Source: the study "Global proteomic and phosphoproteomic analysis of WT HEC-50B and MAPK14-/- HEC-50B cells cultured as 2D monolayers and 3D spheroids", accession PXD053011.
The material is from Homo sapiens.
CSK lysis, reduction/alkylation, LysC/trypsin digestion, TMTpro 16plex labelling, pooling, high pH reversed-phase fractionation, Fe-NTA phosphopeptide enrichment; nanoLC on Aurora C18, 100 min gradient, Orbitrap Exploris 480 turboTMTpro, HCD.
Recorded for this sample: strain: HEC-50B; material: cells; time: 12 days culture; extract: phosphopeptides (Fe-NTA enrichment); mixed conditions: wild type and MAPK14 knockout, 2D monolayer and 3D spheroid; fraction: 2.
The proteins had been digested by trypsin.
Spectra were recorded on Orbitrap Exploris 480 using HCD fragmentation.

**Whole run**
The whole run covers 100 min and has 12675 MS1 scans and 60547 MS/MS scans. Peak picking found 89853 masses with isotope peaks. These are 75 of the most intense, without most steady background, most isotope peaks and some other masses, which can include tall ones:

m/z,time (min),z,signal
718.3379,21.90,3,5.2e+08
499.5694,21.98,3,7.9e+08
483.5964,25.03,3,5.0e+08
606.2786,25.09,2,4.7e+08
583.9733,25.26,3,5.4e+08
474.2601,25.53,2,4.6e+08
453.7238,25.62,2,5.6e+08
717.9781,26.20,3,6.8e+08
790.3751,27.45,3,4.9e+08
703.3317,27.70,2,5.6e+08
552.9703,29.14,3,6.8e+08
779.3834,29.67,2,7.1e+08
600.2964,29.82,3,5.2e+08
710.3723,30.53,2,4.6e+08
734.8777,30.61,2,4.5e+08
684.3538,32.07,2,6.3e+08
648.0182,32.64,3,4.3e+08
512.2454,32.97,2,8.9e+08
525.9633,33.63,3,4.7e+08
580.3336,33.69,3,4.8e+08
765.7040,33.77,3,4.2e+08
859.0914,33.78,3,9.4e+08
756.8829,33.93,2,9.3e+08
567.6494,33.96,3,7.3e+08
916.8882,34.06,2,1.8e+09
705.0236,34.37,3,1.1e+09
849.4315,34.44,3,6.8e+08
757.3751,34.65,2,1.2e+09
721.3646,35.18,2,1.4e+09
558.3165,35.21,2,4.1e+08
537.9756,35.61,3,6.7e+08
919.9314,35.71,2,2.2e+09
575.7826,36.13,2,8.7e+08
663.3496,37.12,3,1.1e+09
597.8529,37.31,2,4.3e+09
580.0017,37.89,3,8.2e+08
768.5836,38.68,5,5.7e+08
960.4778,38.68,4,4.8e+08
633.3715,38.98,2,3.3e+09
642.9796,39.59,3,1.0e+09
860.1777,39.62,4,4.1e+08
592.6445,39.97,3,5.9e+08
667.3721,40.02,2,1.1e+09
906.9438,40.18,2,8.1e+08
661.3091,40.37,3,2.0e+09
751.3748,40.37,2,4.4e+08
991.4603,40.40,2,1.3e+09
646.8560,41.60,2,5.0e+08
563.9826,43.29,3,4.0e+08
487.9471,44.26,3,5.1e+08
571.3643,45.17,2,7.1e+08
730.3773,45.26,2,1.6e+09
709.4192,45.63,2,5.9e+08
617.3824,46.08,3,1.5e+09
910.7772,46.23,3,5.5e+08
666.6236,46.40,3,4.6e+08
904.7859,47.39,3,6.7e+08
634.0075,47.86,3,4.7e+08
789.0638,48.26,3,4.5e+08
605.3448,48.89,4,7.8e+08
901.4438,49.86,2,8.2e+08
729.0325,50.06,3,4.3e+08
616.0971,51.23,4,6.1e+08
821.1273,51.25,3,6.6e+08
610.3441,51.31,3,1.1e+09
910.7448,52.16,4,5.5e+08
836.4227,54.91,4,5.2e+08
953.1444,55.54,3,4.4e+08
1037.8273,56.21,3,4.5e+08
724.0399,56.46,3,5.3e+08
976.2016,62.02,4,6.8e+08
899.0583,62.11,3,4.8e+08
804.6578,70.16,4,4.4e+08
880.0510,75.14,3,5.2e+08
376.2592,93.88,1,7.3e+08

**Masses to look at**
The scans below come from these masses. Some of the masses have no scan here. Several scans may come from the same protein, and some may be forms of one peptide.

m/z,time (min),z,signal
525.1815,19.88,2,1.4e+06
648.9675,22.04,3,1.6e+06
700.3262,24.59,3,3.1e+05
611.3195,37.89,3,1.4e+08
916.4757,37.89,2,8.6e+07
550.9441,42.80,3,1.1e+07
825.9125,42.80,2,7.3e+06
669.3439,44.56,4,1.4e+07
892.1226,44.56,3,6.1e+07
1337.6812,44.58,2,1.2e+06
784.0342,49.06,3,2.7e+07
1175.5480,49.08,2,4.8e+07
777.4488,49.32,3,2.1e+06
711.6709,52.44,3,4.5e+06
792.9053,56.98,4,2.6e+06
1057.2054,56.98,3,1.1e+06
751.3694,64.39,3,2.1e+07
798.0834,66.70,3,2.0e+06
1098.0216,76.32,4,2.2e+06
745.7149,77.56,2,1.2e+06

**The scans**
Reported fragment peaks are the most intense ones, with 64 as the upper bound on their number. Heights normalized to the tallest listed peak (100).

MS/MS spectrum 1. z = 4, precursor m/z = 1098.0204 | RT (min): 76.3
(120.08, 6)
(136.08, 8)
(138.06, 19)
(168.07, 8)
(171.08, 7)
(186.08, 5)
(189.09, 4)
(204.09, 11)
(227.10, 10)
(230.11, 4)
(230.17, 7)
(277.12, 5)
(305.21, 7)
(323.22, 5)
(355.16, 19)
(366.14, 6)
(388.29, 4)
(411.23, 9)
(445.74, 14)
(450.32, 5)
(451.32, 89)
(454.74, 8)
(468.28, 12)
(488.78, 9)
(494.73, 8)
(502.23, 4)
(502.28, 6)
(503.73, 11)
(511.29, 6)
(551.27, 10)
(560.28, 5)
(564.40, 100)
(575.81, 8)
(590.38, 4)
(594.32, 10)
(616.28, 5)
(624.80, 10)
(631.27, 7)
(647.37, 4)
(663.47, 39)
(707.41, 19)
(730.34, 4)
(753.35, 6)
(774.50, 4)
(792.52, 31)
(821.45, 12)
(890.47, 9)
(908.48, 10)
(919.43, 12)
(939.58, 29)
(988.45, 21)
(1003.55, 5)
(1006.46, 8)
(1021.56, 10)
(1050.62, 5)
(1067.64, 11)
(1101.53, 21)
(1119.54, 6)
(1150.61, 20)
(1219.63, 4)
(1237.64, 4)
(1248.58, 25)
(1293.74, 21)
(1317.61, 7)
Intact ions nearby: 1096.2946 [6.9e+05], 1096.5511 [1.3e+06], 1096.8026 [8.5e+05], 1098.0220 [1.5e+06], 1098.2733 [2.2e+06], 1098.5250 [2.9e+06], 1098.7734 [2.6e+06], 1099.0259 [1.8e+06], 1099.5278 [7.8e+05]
Ranking:
1. [TMTpro]-YGS[Phospho]LNSLESTSSSGIGSYSTQMSGTDNPEQFEVLK[TMTpro]	90%
Protein: Brefeldin A-inhibited guanine nucleotide-exchange protein 1 (ARFGEF1, Q9Y6D6)
Annotation: Imm-F = 120.08; Imm-Y = 136.08; int. ST-H2O = 171.08; int. ST = 189.09; int. PE = 227.10; int. TQ = 230.11; int. FE = 277.12; tag ion = 305.21; int. PEQ = 355.16; y1 = 451.32; b1 = 468.28; int. PEQF = 502.23; y2 = 564.40; b3-H3PO4 = 594.32; int. PEQFE = 631.27; y8++ = 647.37; y3 = 663.47; b4-H3PO4 = 707.41; int. PEQFEV = 730.34; y4-H2O = 774.50; y4 = 792.52; b5-H3PO4 = 821.45; b6-H3PO4 = 908.48; b5 = 919.43; y5 = 939.58; b6-H2O = 988.45; b6 = 1006.46; b7-H3PO4 = 1021.56; y6-NH3 = 1050.62; y6 = 1067.64; b7-H2O = 1101.53; b7 = 1119.54; b8-H3PO4 = 1150.61; b9-H3PO4 = 1237.64; b8 = 1248.58; y8 = 1293.74; b9-H2O = 1317.61

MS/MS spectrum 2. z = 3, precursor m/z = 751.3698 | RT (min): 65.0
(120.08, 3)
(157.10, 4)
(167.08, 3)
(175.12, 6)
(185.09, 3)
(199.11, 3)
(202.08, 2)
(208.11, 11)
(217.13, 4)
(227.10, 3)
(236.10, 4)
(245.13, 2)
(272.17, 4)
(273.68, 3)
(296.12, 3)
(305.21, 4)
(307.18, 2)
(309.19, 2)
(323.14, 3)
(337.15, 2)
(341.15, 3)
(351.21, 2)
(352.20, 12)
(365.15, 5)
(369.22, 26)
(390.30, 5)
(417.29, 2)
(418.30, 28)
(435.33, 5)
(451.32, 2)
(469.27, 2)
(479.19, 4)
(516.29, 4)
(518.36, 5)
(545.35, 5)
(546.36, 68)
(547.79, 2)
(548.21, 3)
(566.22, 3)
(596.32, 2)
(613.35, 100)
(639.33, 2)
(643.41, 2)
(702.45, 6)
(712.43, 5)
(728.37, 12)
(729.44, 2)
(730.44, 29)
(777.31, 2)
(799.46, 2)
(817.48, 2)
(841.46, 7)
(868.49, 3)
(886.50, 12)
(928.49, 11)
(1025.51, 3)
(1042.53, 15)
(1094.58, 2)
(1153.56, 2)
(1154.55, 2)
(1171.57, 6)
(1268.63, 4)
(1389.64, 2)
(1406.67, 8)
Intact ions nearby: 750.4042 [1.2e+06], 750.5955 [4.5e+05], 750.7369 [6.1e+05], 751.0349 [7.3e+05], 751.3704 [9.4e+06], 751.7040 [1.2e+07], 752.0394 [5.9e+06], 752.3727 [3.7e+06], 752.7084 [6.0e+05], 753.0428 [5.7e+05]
Ranking:
1. [TMTpro]-LQPSSS[Phospho]PENSLDPFPPR	95%
Protein: Ataxin-2-like protein (ATXN2L, Q8WWM7)
Annotation: Imm-F = 120.08; int. PS-CO = 157.10; int. PS-H2O = 167.08; y1 = 175.12; int. PS = 185.09; int. PE-CO = 199.11; int. NS = 202.08; int. PF-CO = 217.13; int. PE = 227.10; int. PF = 245.13; y2 = 272.17; tag ion = 305.21; y5++ = 307.18; int. PEN-H2O = 323.14; int. PEN = 341.15; y3-H2O = 351.21; y3-NH3 = 352.20; y3 = 369.22; a1 = 390.30; b1 = 418.30; y4 = 516.29; a2 = 518.36; b2 = 546.36; y5-NH3 = 596.32; y5 = 613.35; b3 = 643.41; a4 = 702.45; b4-H2O = 712.43; y6 = 728.37; b4 = 730.44; b5-H2O = 799.46; b5 = 817.48; y7 = 841.46; b6-H3PO4 = 886.50; y8 = 928.49; y9-NH3 = 1025.51; y9 = 1042.53; y10-H2O = 1153.56; y10-NH3 = 1154.55; y10 = 1171.57; y11 = 1268.63

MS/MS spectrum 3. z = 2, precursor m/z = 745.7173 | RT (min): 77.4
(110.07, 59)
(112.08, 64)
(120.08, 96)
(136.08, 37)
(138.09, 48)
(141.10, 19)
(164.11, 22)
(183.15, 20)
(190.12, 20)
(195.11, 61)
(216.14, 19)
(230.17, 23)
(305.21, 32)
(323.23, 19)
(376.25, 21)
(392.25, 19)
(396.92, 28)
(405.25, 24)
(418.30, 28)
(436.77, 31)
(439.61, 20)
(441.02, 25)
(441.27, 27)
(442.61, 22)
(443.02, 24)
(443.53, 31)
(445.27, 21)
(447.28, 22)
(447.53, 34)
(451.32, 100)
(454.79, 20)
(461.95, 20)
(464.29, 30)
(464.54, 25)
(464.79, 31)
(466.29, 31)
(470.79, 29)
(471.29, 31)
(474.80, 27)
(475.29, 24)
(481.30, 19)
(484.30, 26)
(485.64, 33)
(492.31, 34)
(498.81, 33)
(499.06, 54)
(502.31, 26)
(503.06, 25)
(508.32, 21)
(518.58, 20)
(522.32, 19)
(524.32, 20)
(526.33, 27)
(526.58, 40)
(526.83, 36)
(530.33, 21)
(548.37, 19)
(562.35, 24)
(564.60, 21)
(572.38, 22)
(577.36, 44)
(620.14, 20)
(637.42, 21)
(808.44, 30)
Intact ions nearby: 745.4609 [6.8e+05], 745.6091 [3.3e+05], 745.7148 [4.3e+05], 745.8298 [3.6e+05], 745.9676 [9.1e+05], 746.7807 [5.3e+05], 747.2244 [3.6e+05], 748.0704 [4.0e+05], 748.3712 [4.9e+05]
Ranking: not identified

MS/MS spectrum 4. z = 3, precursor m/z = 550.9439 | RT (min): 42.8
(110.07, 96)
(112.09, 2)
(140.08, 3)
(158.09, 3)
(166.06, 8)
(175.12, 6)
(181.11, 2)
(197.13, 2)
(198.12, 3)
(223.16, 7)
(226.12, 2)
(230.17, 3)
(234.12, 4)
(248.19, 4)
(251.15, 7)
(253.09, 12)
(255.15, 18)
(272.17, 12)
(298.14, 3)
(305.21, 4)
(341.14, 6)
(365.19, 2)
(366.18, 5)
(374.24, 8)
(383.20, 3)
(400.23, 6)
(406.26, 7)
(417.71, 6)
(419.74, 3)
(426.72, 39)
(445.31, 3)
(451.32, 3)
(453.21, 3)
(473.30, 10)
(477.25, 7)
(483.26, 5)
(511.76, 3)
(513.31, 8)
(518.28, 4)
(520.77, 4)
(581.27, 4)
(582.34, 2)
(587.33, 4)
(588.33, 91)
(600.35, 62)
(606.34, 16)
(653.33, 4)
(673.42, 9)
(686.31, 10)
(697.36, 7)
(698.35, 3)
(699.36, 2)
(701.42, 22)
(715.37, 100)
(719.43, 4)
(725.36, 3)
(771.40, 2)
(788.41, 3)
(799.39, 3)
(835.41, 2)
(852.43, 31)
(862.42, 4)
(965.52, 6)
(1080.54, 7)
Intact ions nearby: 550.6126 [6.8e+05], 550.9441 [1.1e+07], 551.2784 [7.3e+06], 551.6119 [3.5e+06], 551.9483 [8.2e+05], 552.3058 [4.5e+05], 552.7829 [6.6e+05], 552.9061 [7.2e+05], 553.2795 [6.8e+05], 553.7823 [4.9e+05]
Ranking:
1. [TMTpro]-S[Phospho]VDIHDSIQPR	99%
Protein: Brefeldin A-inhibited guanine nucleotide-exchange protein 1 (ARFGEF1, Q9Y6D6)
Annotation: Imm-H = 110.07; Imm-R-NH3 = 112.09; y1-NH3 = 158.09; y1 = 175.12; int. QP-CO = 198.12; int. IH-CO = 223.16; int. QP = 226.12; int. IH = 251.15; int. HD = 253.09; y2-NH3 = 255.15; y2 = 272.17; tag ion = 305.21; int. DIH = 366.18; y3-NH3 = 383.20; y3 = 400.23; y7-H2O++ = 417.71; b5-H3PO4++ = 419.74; y7++ = 426.72; int. IHDS = 453.21; b2-H3PO4 = 473.30; b6-H3PO4++ = 477.25; y8++ = 483.26; y4 = 513.31; precursor-H3PO4+++ = 518.28; b7-H3PO4++ = 520.77; y5-H2O = 582.34; b3-H3PO4 = 588.33; y5 = 600.35; b3 = 686.31; y6-H2O = 697.36; y6-NH3 = 698.35; b4-H3PO4 = 701.42; y6 = 715.37; a4 = 771.40; b4 = 799.39; y7-NH3 = 835.41; y7 = 852.43; y8 = 965.52; y9 = 1080.54

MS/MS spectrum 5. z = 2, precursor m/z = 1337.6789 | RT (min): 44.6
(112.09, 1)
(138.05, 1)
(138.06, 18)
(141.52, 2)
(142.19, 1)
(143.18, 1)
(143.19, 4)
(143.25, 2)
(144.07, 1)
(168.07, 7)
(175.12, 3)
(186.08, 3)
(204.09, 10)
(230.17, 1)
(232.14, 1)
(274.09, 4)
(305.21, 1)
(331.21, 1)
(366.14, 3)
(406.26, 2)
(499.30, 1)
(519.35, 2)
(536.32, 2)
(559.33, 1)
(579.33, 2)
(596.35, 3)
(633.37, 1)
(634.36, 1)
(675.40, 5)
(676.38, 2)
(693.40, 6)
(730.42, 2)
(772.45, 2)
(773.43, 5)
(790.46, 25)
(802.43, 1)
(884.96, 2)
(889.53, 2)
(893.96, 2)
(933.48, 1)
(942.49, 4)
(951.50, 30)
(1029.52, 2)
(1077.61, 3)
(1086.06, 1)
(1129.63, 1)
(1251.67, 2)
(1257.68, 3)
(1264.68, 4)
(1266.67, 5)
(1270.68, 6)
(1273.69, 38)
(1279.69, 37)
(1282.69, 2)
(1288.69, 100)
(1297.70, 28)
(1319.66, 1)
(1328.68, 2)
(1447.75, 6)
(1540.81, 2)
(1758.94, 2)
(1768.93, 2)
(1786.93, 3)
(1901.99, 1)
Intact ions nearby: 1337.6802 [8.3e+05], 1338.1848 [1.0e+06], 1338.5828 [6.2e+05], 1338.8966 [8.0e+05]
Ranking:
1. [TMTpro]-TLSS[Phospho]PSNRPSGETSVPPPPAVGR	90%
2. [TMTpro]-TLS[Phospho]SPSNRPSGETSVPPPPAVGR	5%
Protein: Ataxin-2-like protein (ATXN2L, Q8WWM7)
Annotation (top candidate): Imm-R-NH3 = 112.09; y1 = 175.12; y2 = 232.14; tag ion = 305.21; y3 = 331.21; b1 = 406.26; y5 = 499.30; b2 = 519.35; int. PPPPAV = 559.33; y6-NH3 = 579.33; y6 = 596.35; b4-H3PO4 = 675.40; y7-NH3 = 676.38; y7 = 693.40; b5-H3PO4 = 772.45; y8-NH3 = 773.43; y8 = 790.46; y16++ = 802.43; y9 = 889.53; b15-H3PO4++ = 893.96; b16-H3PO4++ = 942.49; y19++ = 951.50; y21-H3PO4++ = 1029.52; y11 = 1077.61; y22-H3PO4++ = 1086.06; b8-H3PO4 = 1129.63; precursor-H3PO4++ = 1288.69; precursor-H2O++ = 1328.68; y15 = 1447.75; b15-H3PO4 = 1786.93; y19 = 1901.99

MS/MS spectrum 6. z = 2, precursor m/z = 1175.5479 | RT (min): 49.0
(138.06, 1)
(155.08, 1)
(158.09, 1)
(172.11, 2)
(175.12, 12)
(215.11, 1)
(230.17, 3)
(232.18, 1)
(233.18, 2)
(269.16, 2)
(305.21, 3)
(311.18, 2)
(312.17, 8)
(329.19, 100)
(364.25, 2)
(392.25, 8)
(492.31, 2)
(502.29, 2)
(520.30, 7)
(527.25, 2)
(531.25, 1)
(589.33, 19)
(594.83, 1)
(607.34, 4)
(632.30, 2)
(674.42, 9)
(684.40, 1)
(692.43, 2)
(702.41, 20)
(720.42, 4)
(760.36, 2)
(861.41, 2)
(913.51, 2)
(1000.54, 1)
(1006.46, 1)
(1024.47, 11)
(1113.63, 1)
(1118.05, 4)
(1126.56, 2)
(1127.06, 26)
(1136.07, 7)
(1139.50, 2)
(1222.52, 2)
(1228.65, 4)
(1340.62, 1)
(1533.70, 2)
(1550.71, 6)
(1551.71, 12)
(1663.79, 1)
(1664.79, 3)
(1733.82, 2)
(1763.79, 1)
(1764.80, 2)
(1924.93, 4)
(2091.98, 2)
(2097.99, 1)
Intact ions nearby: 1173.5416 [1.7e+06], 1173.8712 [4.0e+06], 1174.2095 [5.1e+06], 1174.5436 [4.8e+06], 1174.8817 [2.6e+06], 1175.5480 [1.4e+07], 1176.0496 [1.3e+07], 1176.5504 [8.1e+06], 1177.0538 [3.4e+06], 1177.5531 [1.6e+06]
Ranking:
1. [TMTpro]-SQS[Phospho]LPNSLDYTQTSDPGR	95%
Protein: Regulator of microtubule dynamics protein 3 (RMDN3, Q96TC7)
Annotation: int. PG = 155.08; y1-NH3 = 158.09; y1 = 175.12; y2-NH3 = 215.11; tag ion = 305.21; y3-H2O = 311.18; y3-NH3 = 312.17; y3 = 329.19; a1 = 364.25; b1 = 392.25; a2 = 492.31; b2-H2O = 502.29; b2 = 520.30; int. PNSLD = 527.25; y5 = 531.25; b3-H3PO4 = 589.33; y6 = 632.30; b4-H3PO4 = 702.41; y7 = 760.36; y8 = 861.41; b6-H3PO4 = 913.51; b7-H3PO4 = 1000.54; y9-H2O = 1006.46; y9 = 1024.47; b8-H3PO4 = 1113.63; precursor-H3PO4++ = 1126.56; y10 = 1139.50; b9-H3PO4 = 1228.65; y14 = 1550.71; y15 = 1663.79

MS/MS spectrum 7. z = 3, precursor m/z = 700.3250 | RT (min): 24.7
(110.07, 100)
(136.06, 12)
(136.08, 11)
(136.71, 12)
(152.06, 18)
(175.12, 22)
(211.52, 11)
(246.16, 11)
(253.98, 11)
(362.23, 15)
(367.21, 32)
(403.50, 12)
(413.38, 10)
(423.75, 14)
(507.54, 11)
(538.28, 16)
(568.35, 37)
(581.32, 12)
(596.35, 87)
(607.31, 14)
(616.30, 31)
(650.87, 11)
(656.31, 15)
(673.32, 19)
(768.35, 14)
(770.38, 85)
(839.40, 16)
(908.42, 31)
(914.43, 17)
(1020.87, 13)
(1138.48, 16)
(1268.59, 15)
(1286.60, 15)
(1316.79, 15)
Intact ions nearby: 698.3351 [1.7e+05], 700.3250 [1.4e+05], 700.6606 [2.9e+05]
Ranking:
1. [TMTpro]-GPHHLDNSS[Phospho]PGPGSEAR	95%
Protein: Ataxin-2-like protein (ATXN2L, Q8WWM7)
Annotation: Imm-H = 110.07; y1 = 175.12; y2 = 246.16; b1 = 362.23; b4++ = 367.21; b5++ = 423.75; b7++ = 538.28; a3 = 568.35; b3 = 596.35; y6 = 616.30; y7-NH3 = 656.31; y7 = 673.32; y8 = 770.38; y9-H3PO4 = 839.40; y13-H3PO4 = 1268.59

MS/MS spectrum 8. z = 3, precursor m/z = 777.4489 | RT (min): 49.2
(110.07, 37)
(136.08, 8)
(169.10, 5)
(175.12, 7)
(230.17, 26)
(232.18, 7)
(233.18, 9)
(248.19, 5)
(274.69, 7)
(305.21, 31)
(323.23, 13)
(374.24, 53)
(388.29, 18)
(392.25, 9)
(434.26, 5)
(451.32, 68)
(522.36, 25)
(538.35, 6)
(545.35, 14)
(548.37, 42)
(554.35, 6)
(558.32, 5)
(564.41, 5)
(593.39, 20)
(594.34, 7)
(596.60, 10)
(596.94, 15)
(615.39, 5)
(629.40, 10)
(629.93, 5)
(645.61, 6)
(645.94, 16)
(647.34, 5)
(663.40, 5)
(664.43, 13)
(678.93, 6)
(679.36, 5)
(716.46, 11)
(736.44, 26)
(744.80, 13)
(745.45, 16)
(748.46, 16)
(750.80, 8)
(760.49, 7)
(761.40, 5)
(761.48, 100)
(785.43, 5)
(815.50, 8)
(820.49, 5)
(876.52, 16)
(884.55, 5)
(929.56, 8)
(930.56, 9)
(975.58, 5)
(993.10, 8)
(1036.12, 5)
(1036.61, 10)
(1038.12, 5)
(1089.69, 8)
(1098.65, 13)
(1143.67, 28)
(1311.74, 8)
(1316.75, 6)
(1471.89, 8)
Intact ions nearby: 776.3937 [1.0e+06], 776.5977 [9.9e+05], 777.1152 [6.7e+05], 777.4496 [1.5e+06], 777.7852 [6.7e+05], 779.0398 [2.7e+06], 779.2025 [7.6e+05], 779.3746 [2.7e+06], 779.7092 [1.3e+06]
Ranking:
1. [TMTpro]-S[Phospho]PSVK[TMTpro]PAVDPAAAK[TMTpro]	65%
2. [TMTpro]-SPS[Phospho]VK[TMTpro]PAVDPAAAK[TMTpro]	30%
Protein: Anamorsin (CIAPIN1, Q6FI81)
Annotation (top candidate): int. PA = 169.10; tag ion = 305.21; y1 = 451.32; y2 = 522.36; b5-H3PO4++ = 545.35; b3-H3PO4 = 558.32; y3 = 593.39; b5++ = 594.34; b7-H3PO4++ = 629.40; y4 = 664.43; b8-H3PO4++ = 678.93; int. PSVK[TMTpro] = 716.46; b9-H3PO4++ = 736.44; precursor-H3PO4+++ = 744.80; y5 = 761.48; b9++ = 785.43; b11-H3PO4++ = 820.49; y6 = 876.52; int. PSVK[TMTpro]PA = 884.55; y7 = 975.58; b5-H3PO4 = 1089.69; y9 = 1143.67; b9-H3PO4 = 1471.89

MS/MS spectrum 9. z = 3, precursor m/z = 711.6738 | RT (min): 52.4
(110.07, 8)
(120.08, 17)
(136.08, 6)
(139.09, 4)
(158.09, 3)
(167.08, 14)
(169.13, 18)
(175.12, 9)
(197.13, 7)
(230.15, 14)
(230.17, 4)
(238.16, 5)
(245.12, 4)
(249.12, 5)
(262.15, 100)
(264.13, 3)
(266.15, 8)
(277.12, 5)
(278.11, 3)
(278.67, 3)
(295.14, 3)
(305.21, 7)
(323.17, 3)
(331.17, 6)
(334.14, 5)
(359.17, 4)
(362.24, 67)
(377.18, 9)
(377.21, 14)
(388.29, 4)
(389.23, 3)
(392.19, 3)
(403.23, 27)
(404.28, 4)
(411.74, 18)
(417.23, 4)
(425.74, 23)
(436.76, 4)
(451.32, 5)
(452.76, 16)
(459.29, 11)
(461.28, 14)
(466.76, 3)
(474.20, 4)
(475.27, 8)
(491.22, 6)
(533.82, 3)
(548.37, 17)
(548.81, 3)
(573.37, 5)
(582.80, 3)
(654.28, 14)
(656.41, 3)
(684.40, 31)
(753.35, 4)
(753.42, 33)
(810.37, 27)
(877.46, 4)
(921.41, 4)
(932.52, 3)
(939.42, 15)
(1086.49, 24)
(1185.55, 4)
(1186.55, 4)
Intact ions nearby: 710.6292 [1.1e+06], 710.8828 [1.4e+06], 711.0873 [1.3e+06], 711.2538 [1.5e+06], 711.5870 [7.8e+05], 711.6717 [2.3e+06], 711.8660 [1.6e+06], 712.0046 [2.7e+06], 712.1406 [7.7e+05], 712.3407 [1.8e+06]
Ranking:
1. [TMTpro]-GPPQS[Phospho]PVFEGVYNNSR with an M+1 precursor	35%
2. [TMTpro]-GPPQSPVFEGVY[Phospho]NN[Deamidated]SR	20%
Protein: Ataxin-2-like protein (ATXN2L, Q8WWM7), if the peptide is right
Annotation (top candidate): Imm-F = 120.08; Imm-Y = 136.08; y1-NH3 = 158.09; int. PV-CO = 169.13; y1 = 175.12; int. PV = 197.13; y2-NH3 = 245.12; int. FE-CO = 249.12; y2 = 262.15; int. FE = 277.12; int. YN = 278.11; tag ion = 305.21; int. PPQ = 323.17; int. FEG = 334.14; y3-NH3 = 359.17; b1 = 362.24; b2 = 459.29; a4 = 656.41; b4 = 684.40; b5-H3PO4 = 753.42; y8-NH3 = 921.41

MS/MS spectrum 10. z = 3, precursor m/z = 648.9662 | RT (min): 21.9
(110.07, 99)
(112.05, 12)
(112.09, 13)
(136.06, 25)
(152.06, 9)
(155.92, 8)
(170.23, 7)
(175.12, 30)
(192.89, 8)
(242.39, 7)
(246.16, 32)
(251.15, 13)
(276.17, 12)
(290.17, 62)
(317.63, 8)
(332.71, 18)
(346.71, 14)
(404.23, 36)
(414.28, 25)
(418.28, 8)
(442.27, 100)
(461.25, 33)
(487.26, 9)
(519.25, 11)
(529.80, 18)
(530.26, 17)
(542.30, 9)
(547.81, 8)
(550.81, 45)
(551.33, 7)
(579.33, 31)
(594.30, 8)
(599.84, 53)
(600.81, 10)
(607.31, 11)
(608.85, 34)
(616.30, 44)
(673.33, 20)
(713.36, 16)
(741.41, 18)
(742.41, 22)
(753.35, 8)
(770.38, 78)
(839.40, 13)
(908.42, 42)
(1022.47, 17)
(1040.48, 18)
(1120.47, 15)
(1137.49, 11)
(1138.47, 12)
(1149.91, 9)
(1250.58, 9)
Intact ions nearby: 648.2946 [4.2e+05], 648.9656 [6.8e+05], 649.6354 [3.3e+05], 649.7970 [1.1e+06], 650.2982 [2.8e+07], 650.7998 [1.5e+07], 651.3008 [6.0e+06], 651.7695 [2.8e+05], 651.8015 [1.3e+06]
Relative to scan 7, this peptide measures about 154.08 Da lighter. Shared peaks include that scan's y1, y2, y6, y7 and y8. Shifted by that mass, divided by the ion's charge: scan 7's b3 to 442.27 (b1 here), b4++ to 290.17 (b2++ here), b5++ to 346.71 (b3++ here), b7++ to 461.25 (b5++ here).
Ranking:
1. [TMTpro]-HHLDNSS[Phospho]PGPGSEAR	95%
Protein: Ataxin-2-like protein (ATXN2L, Q8WWM7)
Annotation: Imm-H = 110.07; Imm-R-NH3 = 112.09; y1 = 175.12; y2 = 246.16; int. HL = 251.15; b2++ = 290.17; b3++ = 346.71; b4++ = 404.23; a1 = 414.28; b1 = 442.27; b5++ = 461.25; y5 = 519.25; a2 = 551.33; b2 = 579.33; y6 = 616.30; y7 = 673.33; y8-NH3 = 753.35; y8 = 770.38; y9-H3PO4 = 839.40; y11-H3PO4 = 1040.48

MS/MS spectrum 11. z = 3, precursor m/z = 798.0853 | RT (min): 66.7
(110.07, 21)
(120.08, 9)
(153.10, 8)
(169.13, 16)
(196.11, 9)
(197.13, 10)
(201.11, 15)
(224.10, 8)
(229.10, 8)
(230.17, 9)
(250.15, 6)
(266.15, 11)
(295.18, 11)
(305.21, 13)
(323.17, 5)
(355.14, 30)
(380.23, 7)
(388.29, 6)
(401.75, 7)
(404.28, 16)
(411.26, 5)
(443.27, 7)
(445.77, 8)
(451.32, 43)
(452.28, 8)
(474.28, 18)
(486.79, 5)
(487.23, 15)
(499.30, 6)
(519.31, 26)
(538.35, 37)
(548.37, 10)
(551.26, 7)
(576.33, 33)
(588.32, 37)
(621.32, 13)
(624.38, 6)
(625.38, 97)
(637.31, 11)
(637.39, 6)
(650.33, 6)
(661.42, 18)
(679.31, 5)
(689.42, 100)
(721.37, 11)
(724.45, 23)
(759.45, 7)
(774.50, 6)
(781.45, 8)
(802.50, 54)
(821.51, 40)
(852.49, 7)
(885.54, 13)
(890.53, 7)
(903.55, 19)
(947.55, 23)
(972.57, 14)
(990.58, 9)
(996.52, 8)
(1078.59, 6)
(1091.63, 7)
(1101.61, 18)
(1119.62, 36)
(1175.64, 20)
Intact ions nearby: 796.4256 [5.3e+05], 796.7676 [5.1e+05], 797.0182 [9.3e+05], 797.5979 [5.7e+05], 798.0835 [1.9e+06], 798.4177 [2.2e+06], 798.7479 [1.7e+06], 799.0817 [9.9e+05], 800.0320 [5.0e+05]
Ranking:
1. [TMTpro]-VDGLLTSEPMGS[Phospho]PVSSK[TMTpro]	99%
Protein: Ataxin-2-like protein (ATXN2L, Q8WWM7)
Annotation: int. PV-CO = 169.13; int. PV = 197.13; int. PM-CO = 201.11; int. PM = 229.10; tag ion = 305.21; b1 = 404.28; y5++ = 411.26; y6-H3PO4++ = 445.77; y1 = 451.32; y7-H3PO4++ = 474.28; b2 = 519.31; y2 = 538.35; b3 = 576.33; y9-H3PO4++ = 588.32; y3 = 625.38; y9++ = 637.31; a4 = 661.42; b4 = 689.42; y4 = 724.45; a5 = 774.50; b5 = 802.50; y5 = 821.51; b6-H2O = 885.54; y6-H3PO4 = 890.53; b6 = 903.55; y7-H3PO4 = 947.55; b7-H2O = 972.57; b7 = 990.58; y8-H3PO4 = 1078.59; b8-H2O = 1101.61; b8 = 1119.62; y9-H3PO4 = 1175.64

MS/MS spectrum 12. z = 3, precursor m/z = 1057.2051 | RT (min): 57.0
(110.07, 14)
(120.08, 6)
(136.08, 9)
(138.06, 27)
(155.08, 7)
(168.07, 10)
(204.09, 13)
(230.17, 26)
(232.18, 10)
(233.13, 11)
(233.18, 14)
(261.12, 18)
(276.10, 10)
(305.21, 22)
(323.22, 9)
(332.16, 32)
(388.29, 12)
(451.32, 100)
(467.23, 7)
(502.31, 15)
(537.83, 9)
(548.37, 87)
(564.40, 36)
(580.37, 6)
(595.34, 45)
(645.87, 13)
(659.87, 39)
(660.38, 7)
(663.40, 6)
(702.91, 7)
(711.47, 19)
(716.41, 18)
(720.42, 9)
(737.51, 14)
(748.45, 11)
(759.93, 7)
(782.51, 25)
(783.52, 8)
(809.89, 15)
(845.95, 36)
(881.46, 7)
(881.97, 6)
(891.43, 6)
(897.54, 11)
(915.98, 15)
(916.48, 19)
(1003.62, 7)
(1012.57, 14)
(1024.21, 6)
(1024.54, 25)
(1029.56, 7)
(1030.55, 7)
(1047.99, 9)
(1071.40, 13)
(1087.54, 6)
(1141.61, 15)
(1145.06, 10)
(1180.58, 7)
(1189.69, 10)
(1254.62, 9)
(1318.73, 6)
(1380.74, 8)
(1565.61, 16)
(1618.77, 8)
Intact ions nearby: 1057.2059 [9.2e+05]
Ranking:
1. [TMTpro]-K[TMTpro]HEADELSGDAS[Phospho]VEDDAFIK[TMTpro] with an M+1 precursor	99%
Protein: SAFB-like transcription modulator (SLTM, Q9NWH9)
Annotation: Imm-H = 110.07; Imm-F = 120.08; tag ion = 305.21; y1 = 451.32; b3++ = 502.31; b4++ = 537.83; y2 = 564.40; b5++ = 595.34; b6++ = 659.87; y3 = 711.47; b7++ = 716.41; b1 = 737.51; b8++ = 759.93; y4 = 782.51; b10++ = 845.95; b11++ = 881.46; y5 = 897.54; b12-H3PO4++ = 915.98; b12-H3PO4++ iso1 = 916.48; b3 = 1003.62; y6 = 1012.57; precursor-H3PO4+++ = 1024.21; precursor-H3PO4+++ iso1 = 1024.54; b15-H3PO4++ = 1087.54; y7 = 1141.61; b16-H3PO4++ = 1145.06; b17-H3PO4++ = 1180.58; b5 = 1189.69; b6 = 1318.73; y10-H3PO4 = 1380.74

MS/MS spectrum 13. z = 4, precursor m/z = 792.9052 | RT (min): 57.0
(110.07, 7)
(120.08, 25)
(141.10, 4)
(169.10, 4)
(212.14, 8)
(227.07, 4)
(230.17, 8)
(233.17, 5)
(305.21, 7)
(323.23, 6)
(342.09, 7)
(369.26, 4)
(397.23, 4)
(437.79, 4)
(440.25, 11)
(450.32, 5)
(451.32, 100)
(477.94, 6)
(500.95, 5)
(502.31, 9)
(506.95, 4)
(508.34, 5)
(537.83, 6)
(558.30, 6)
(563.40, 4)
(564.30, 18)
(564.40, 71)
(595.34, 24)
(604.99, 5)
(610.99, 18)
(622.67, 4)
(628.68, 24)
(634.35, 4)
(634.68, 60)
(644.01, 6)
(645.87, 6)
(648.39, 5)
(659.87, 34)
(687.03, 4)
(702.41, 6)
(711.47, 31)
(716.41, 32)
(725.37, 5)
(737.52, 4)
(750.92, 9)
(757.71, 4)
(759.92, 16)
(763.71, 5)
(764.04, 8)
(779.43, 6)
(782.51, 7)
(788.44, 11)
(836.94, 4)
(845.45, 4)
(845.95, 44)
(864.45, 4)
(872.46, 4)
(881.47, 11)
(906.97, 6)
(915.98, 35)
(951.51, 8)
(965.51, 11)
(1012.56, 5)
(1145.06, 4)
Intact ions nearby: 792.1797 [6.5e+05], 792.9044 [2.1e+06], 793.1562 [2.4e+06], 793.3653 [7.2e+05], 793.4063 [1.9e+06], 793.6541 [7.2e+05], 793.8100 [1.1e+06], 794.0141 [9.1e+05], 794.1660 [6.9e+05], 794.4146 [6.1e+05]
Ranking:
1. [TMTpro]-K[TMTpro]HEADELSGDAS[Phospho]VEDDAFIK[TMTpro]	95%
Protein: SAFB-like transcription modulator (SLTM, Q9NWH9)
Annotation: Imm-H = 110.07; Imm-F = 120.08; tag ion = 305.21; b1++ = 369.26; b5+++ = 397.23; b2++ = 437.79; b6+++ = 440.25; y1 = 451.32; b7+++ = 477.94; b3++ = 502.31; b8+++ = 506.95; b4++ = 537.83; b10+++ = 564.30; y2 = 564.40; b5++ = 595.34; b6++ = 659.87; y3 = 711.47; b7++ = 716.41; b1 = 737.52; b8-H2O++ = 750.92; b8++ = 759.92; b9-H2O++ = 779.43; y4 = 782.51; b9++ = 788.44; b10-H2O++ = 836.94; b10++ = 845.95; b11-H2O++ = 872.46; b11++ = 881.47; b12-H3PO4++ = 915.98; b13-H3PO4++ = 965.51; y6 = 1012.56; b16-H3PO4++ = 1145.06

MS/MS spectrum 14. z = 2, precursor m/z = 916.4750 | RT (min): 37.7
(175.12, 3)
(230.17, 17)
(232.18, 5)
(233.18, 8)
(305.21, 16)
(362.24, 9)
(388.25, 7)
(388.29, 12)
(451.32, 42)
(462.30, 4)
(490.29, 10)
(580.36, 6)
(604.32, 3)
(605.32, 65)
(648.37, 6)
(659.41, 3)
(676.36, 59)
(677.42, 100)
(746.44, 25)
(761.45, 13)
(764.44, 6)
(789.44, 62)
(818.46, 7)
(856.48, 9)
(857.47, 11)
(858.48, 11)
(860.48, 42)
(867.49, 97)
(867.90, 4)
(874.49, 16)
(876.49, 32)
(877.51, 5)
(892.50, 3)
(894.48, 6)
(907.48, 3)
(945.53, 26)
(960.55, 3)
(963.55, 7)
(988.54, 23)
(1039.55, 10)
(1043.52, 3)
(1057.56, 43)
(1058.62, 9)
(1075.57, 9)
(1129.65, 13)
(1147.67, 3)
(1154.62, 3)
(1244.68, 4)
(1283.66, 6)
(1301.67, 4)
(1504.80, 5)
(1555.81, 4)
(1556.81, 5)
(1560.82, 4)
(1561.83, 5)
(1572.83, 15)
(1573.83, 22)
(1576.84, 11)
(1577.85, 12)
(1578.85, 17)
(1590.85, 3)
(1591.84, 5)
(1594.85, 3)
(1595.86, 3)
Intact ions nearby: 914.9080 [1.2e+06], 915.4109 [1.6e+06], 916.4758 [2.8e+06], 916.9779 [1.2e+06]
Ranking:
1. [TMTpro]-GQDAIAQS[Phospho]PEK[TMTpro]	99%
Protein: SAFB-like transcription modulator (SLTM, Q9NWH9)
Annotation: tag ion = 305.21; b1 = 362.24; y1 = 451.32; a2 = 462.30; b2 = 490.29; y2 = 580.36; b3 = 605.32; a4 = 648.37; y3-H2O = 659.41; b4 = 676.36; y3 = 677.42; y4-H3PO4 = 746.44; a5 = 761.45; b5 = 789.44; b6 = 860.48; precursor-H3PO4++ = 867.49; y5-H3PO4 = 874.49; y6-H3PO4 = 945.53; a7 = 960.55; b7 = 988.54; y6 = 1043.52; b8-H3PO4 = 1057.56; y7-H3PO4 = 1058.62; y8-H3PO4 = 1129.65; b9-H3PO4 = 1154.62; y9-H3PO4 = 1244.68; b10-H3PO4 = 1283.66

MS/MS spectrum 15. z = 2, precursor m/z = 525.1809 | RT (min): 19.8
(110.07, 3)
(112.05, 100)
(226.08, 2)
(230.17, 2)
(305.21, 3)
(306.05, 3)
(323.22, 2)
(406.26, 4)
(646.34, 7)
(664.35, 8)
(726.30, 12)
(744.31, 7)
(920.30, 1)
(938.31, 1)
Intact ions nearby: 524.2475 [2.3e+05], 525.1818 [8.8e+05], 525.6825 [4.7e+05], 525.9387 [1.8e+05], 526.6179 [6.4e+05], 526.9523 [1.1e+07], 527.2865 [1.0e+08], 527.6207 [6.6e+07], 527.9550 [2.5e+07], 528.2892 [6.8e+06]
Ranking:
1. [Acetyl]-S[Phospho]NS[Phospho]RNNR	60%
Protein: E3 ubiquitin-protein ligase MIB1 (MIB1, Q86YT6), if the peptide is right
Annotation: b2-H3PO4 = 226.08; b2-H2O = 306.05; y5 = 726.30

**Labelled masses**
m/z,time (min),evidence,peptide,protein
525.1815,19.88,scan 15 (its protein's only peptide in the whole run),[Acetyl]-S[Phospho]NS[Phospho]RNNR (uncertain),"MIB1, if the peptide is right (rests on one peptide)"
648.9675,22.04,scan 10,[TMTpro]-HHLDNSS[Phospho]PGPGSEAR,ATXN2L
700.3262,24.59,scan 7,[TMTpro]-GPHHLDNSS[Phospho]PGPGSEAR,ATXN2L
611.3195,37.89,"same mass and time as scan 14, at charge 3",[TMTpro]-GQDAIAQS[Phospho]PEK[TMTpro],SLTM
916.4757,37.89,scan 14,[TMTpro]-GQDAIAQS[Phospho]PEK[TMTpro],SLTM
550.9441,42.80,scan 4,[TMTpro]-S[Phospho]VDIHDSIQPR,ARFGEF1
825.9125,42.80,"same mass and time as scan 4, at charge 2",[TMTpro]-S[Phospho]VDIHDSIQPR,ARFGEF1
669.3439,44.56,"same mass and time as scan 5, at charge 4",[TMTpro]-TLSS[Phospho]PSNRPSGETSVPPPPAVGR (site uncertain),ATXN2L
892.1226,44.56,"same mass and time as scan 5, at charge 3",[TMTpro]-TLSS[Phospho]PSNRPSGETSVPPPPAVGR (site uncertain),ATXN2L
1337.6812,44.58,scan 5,[TMTpro]-TLSS[Phospho]PSNRPSGETSVPPPPAVGR (site uncertain),ATXN2L
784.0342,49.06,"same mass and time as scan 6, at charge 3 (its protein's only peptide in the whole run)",[TMTpro]-SQS[Phospho]LPNSLDYTQTSDPGR,RMDN3 (rests on one peptide)
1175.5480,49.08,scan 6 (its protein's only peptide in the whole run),[TMTpro]-SQS[Phospho]LPNSLDYTQTSDPGR,RMDN3 (rests on one peptide)
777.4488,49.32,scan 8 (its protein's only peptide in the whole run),[TMTpro]-S[Phospho]PSVK[TMTpro]PAVDPAAAK[TMTpro] (site uncertain),CIAPIN1 (rests on one peptide)
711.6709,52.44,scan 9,[TMTpro]-GPPQS[Phospho]PVFEGVYNNSR with an M+1 precursor (only a guess),"ATXN2L, if the peptide is right"
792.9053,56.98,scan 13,[TMTpro]-K[TMTpro]HEADELSGDAS[Phospho]VEDDAFIK[TMTpro],SLTM
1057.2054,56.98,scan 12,[TMTpro]-K[TMTpro]HEADELSGDAS[Phospho]VEDDAFIK[TMTpro] with an M+1 precursor,SLTM
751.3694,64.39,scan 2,[TMTpro]-LQPSSS[Phospho]PENSLDPFPPR,ATXN2L
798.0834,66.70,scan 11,[TMTpro]-VDGLLTSEPMGS[Phospho]PVSSK[TMTpro],ATXN2L
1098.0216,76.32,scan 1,[TMTpro]-YGS[Phospho]LNSLESTSSSGIGSYSTQMSGTDNPEQFEVLK[TMTpro],ARFGEF1
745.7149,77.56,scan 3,unknown,-

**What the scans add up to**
- Scans 1 and 4: 2 peptides of Brefeldin A-inhibited guanine nucleotide-exchange protein 1 (ARFGEF1, Q9Y6D6). These scans cover residues 662-696 and 1569-1579 of its 1849 residues.
- Scans 2, 5, 7, 10 and 11: 5 peptides of Ataxin-2-like protein (ATXN2L, Q8WWM7). These scans cover residues 383-399, 421-443, 554-570 and 583-599 of its 1075 residues. Scan 9 may belong here too.
- Scans 12, 13 and 14: 2 peptides of SAFB-like transcription modulator (SLTM, Q9NWH9). These scans cover residues 86-105 and 282-292 of its 1034 residues.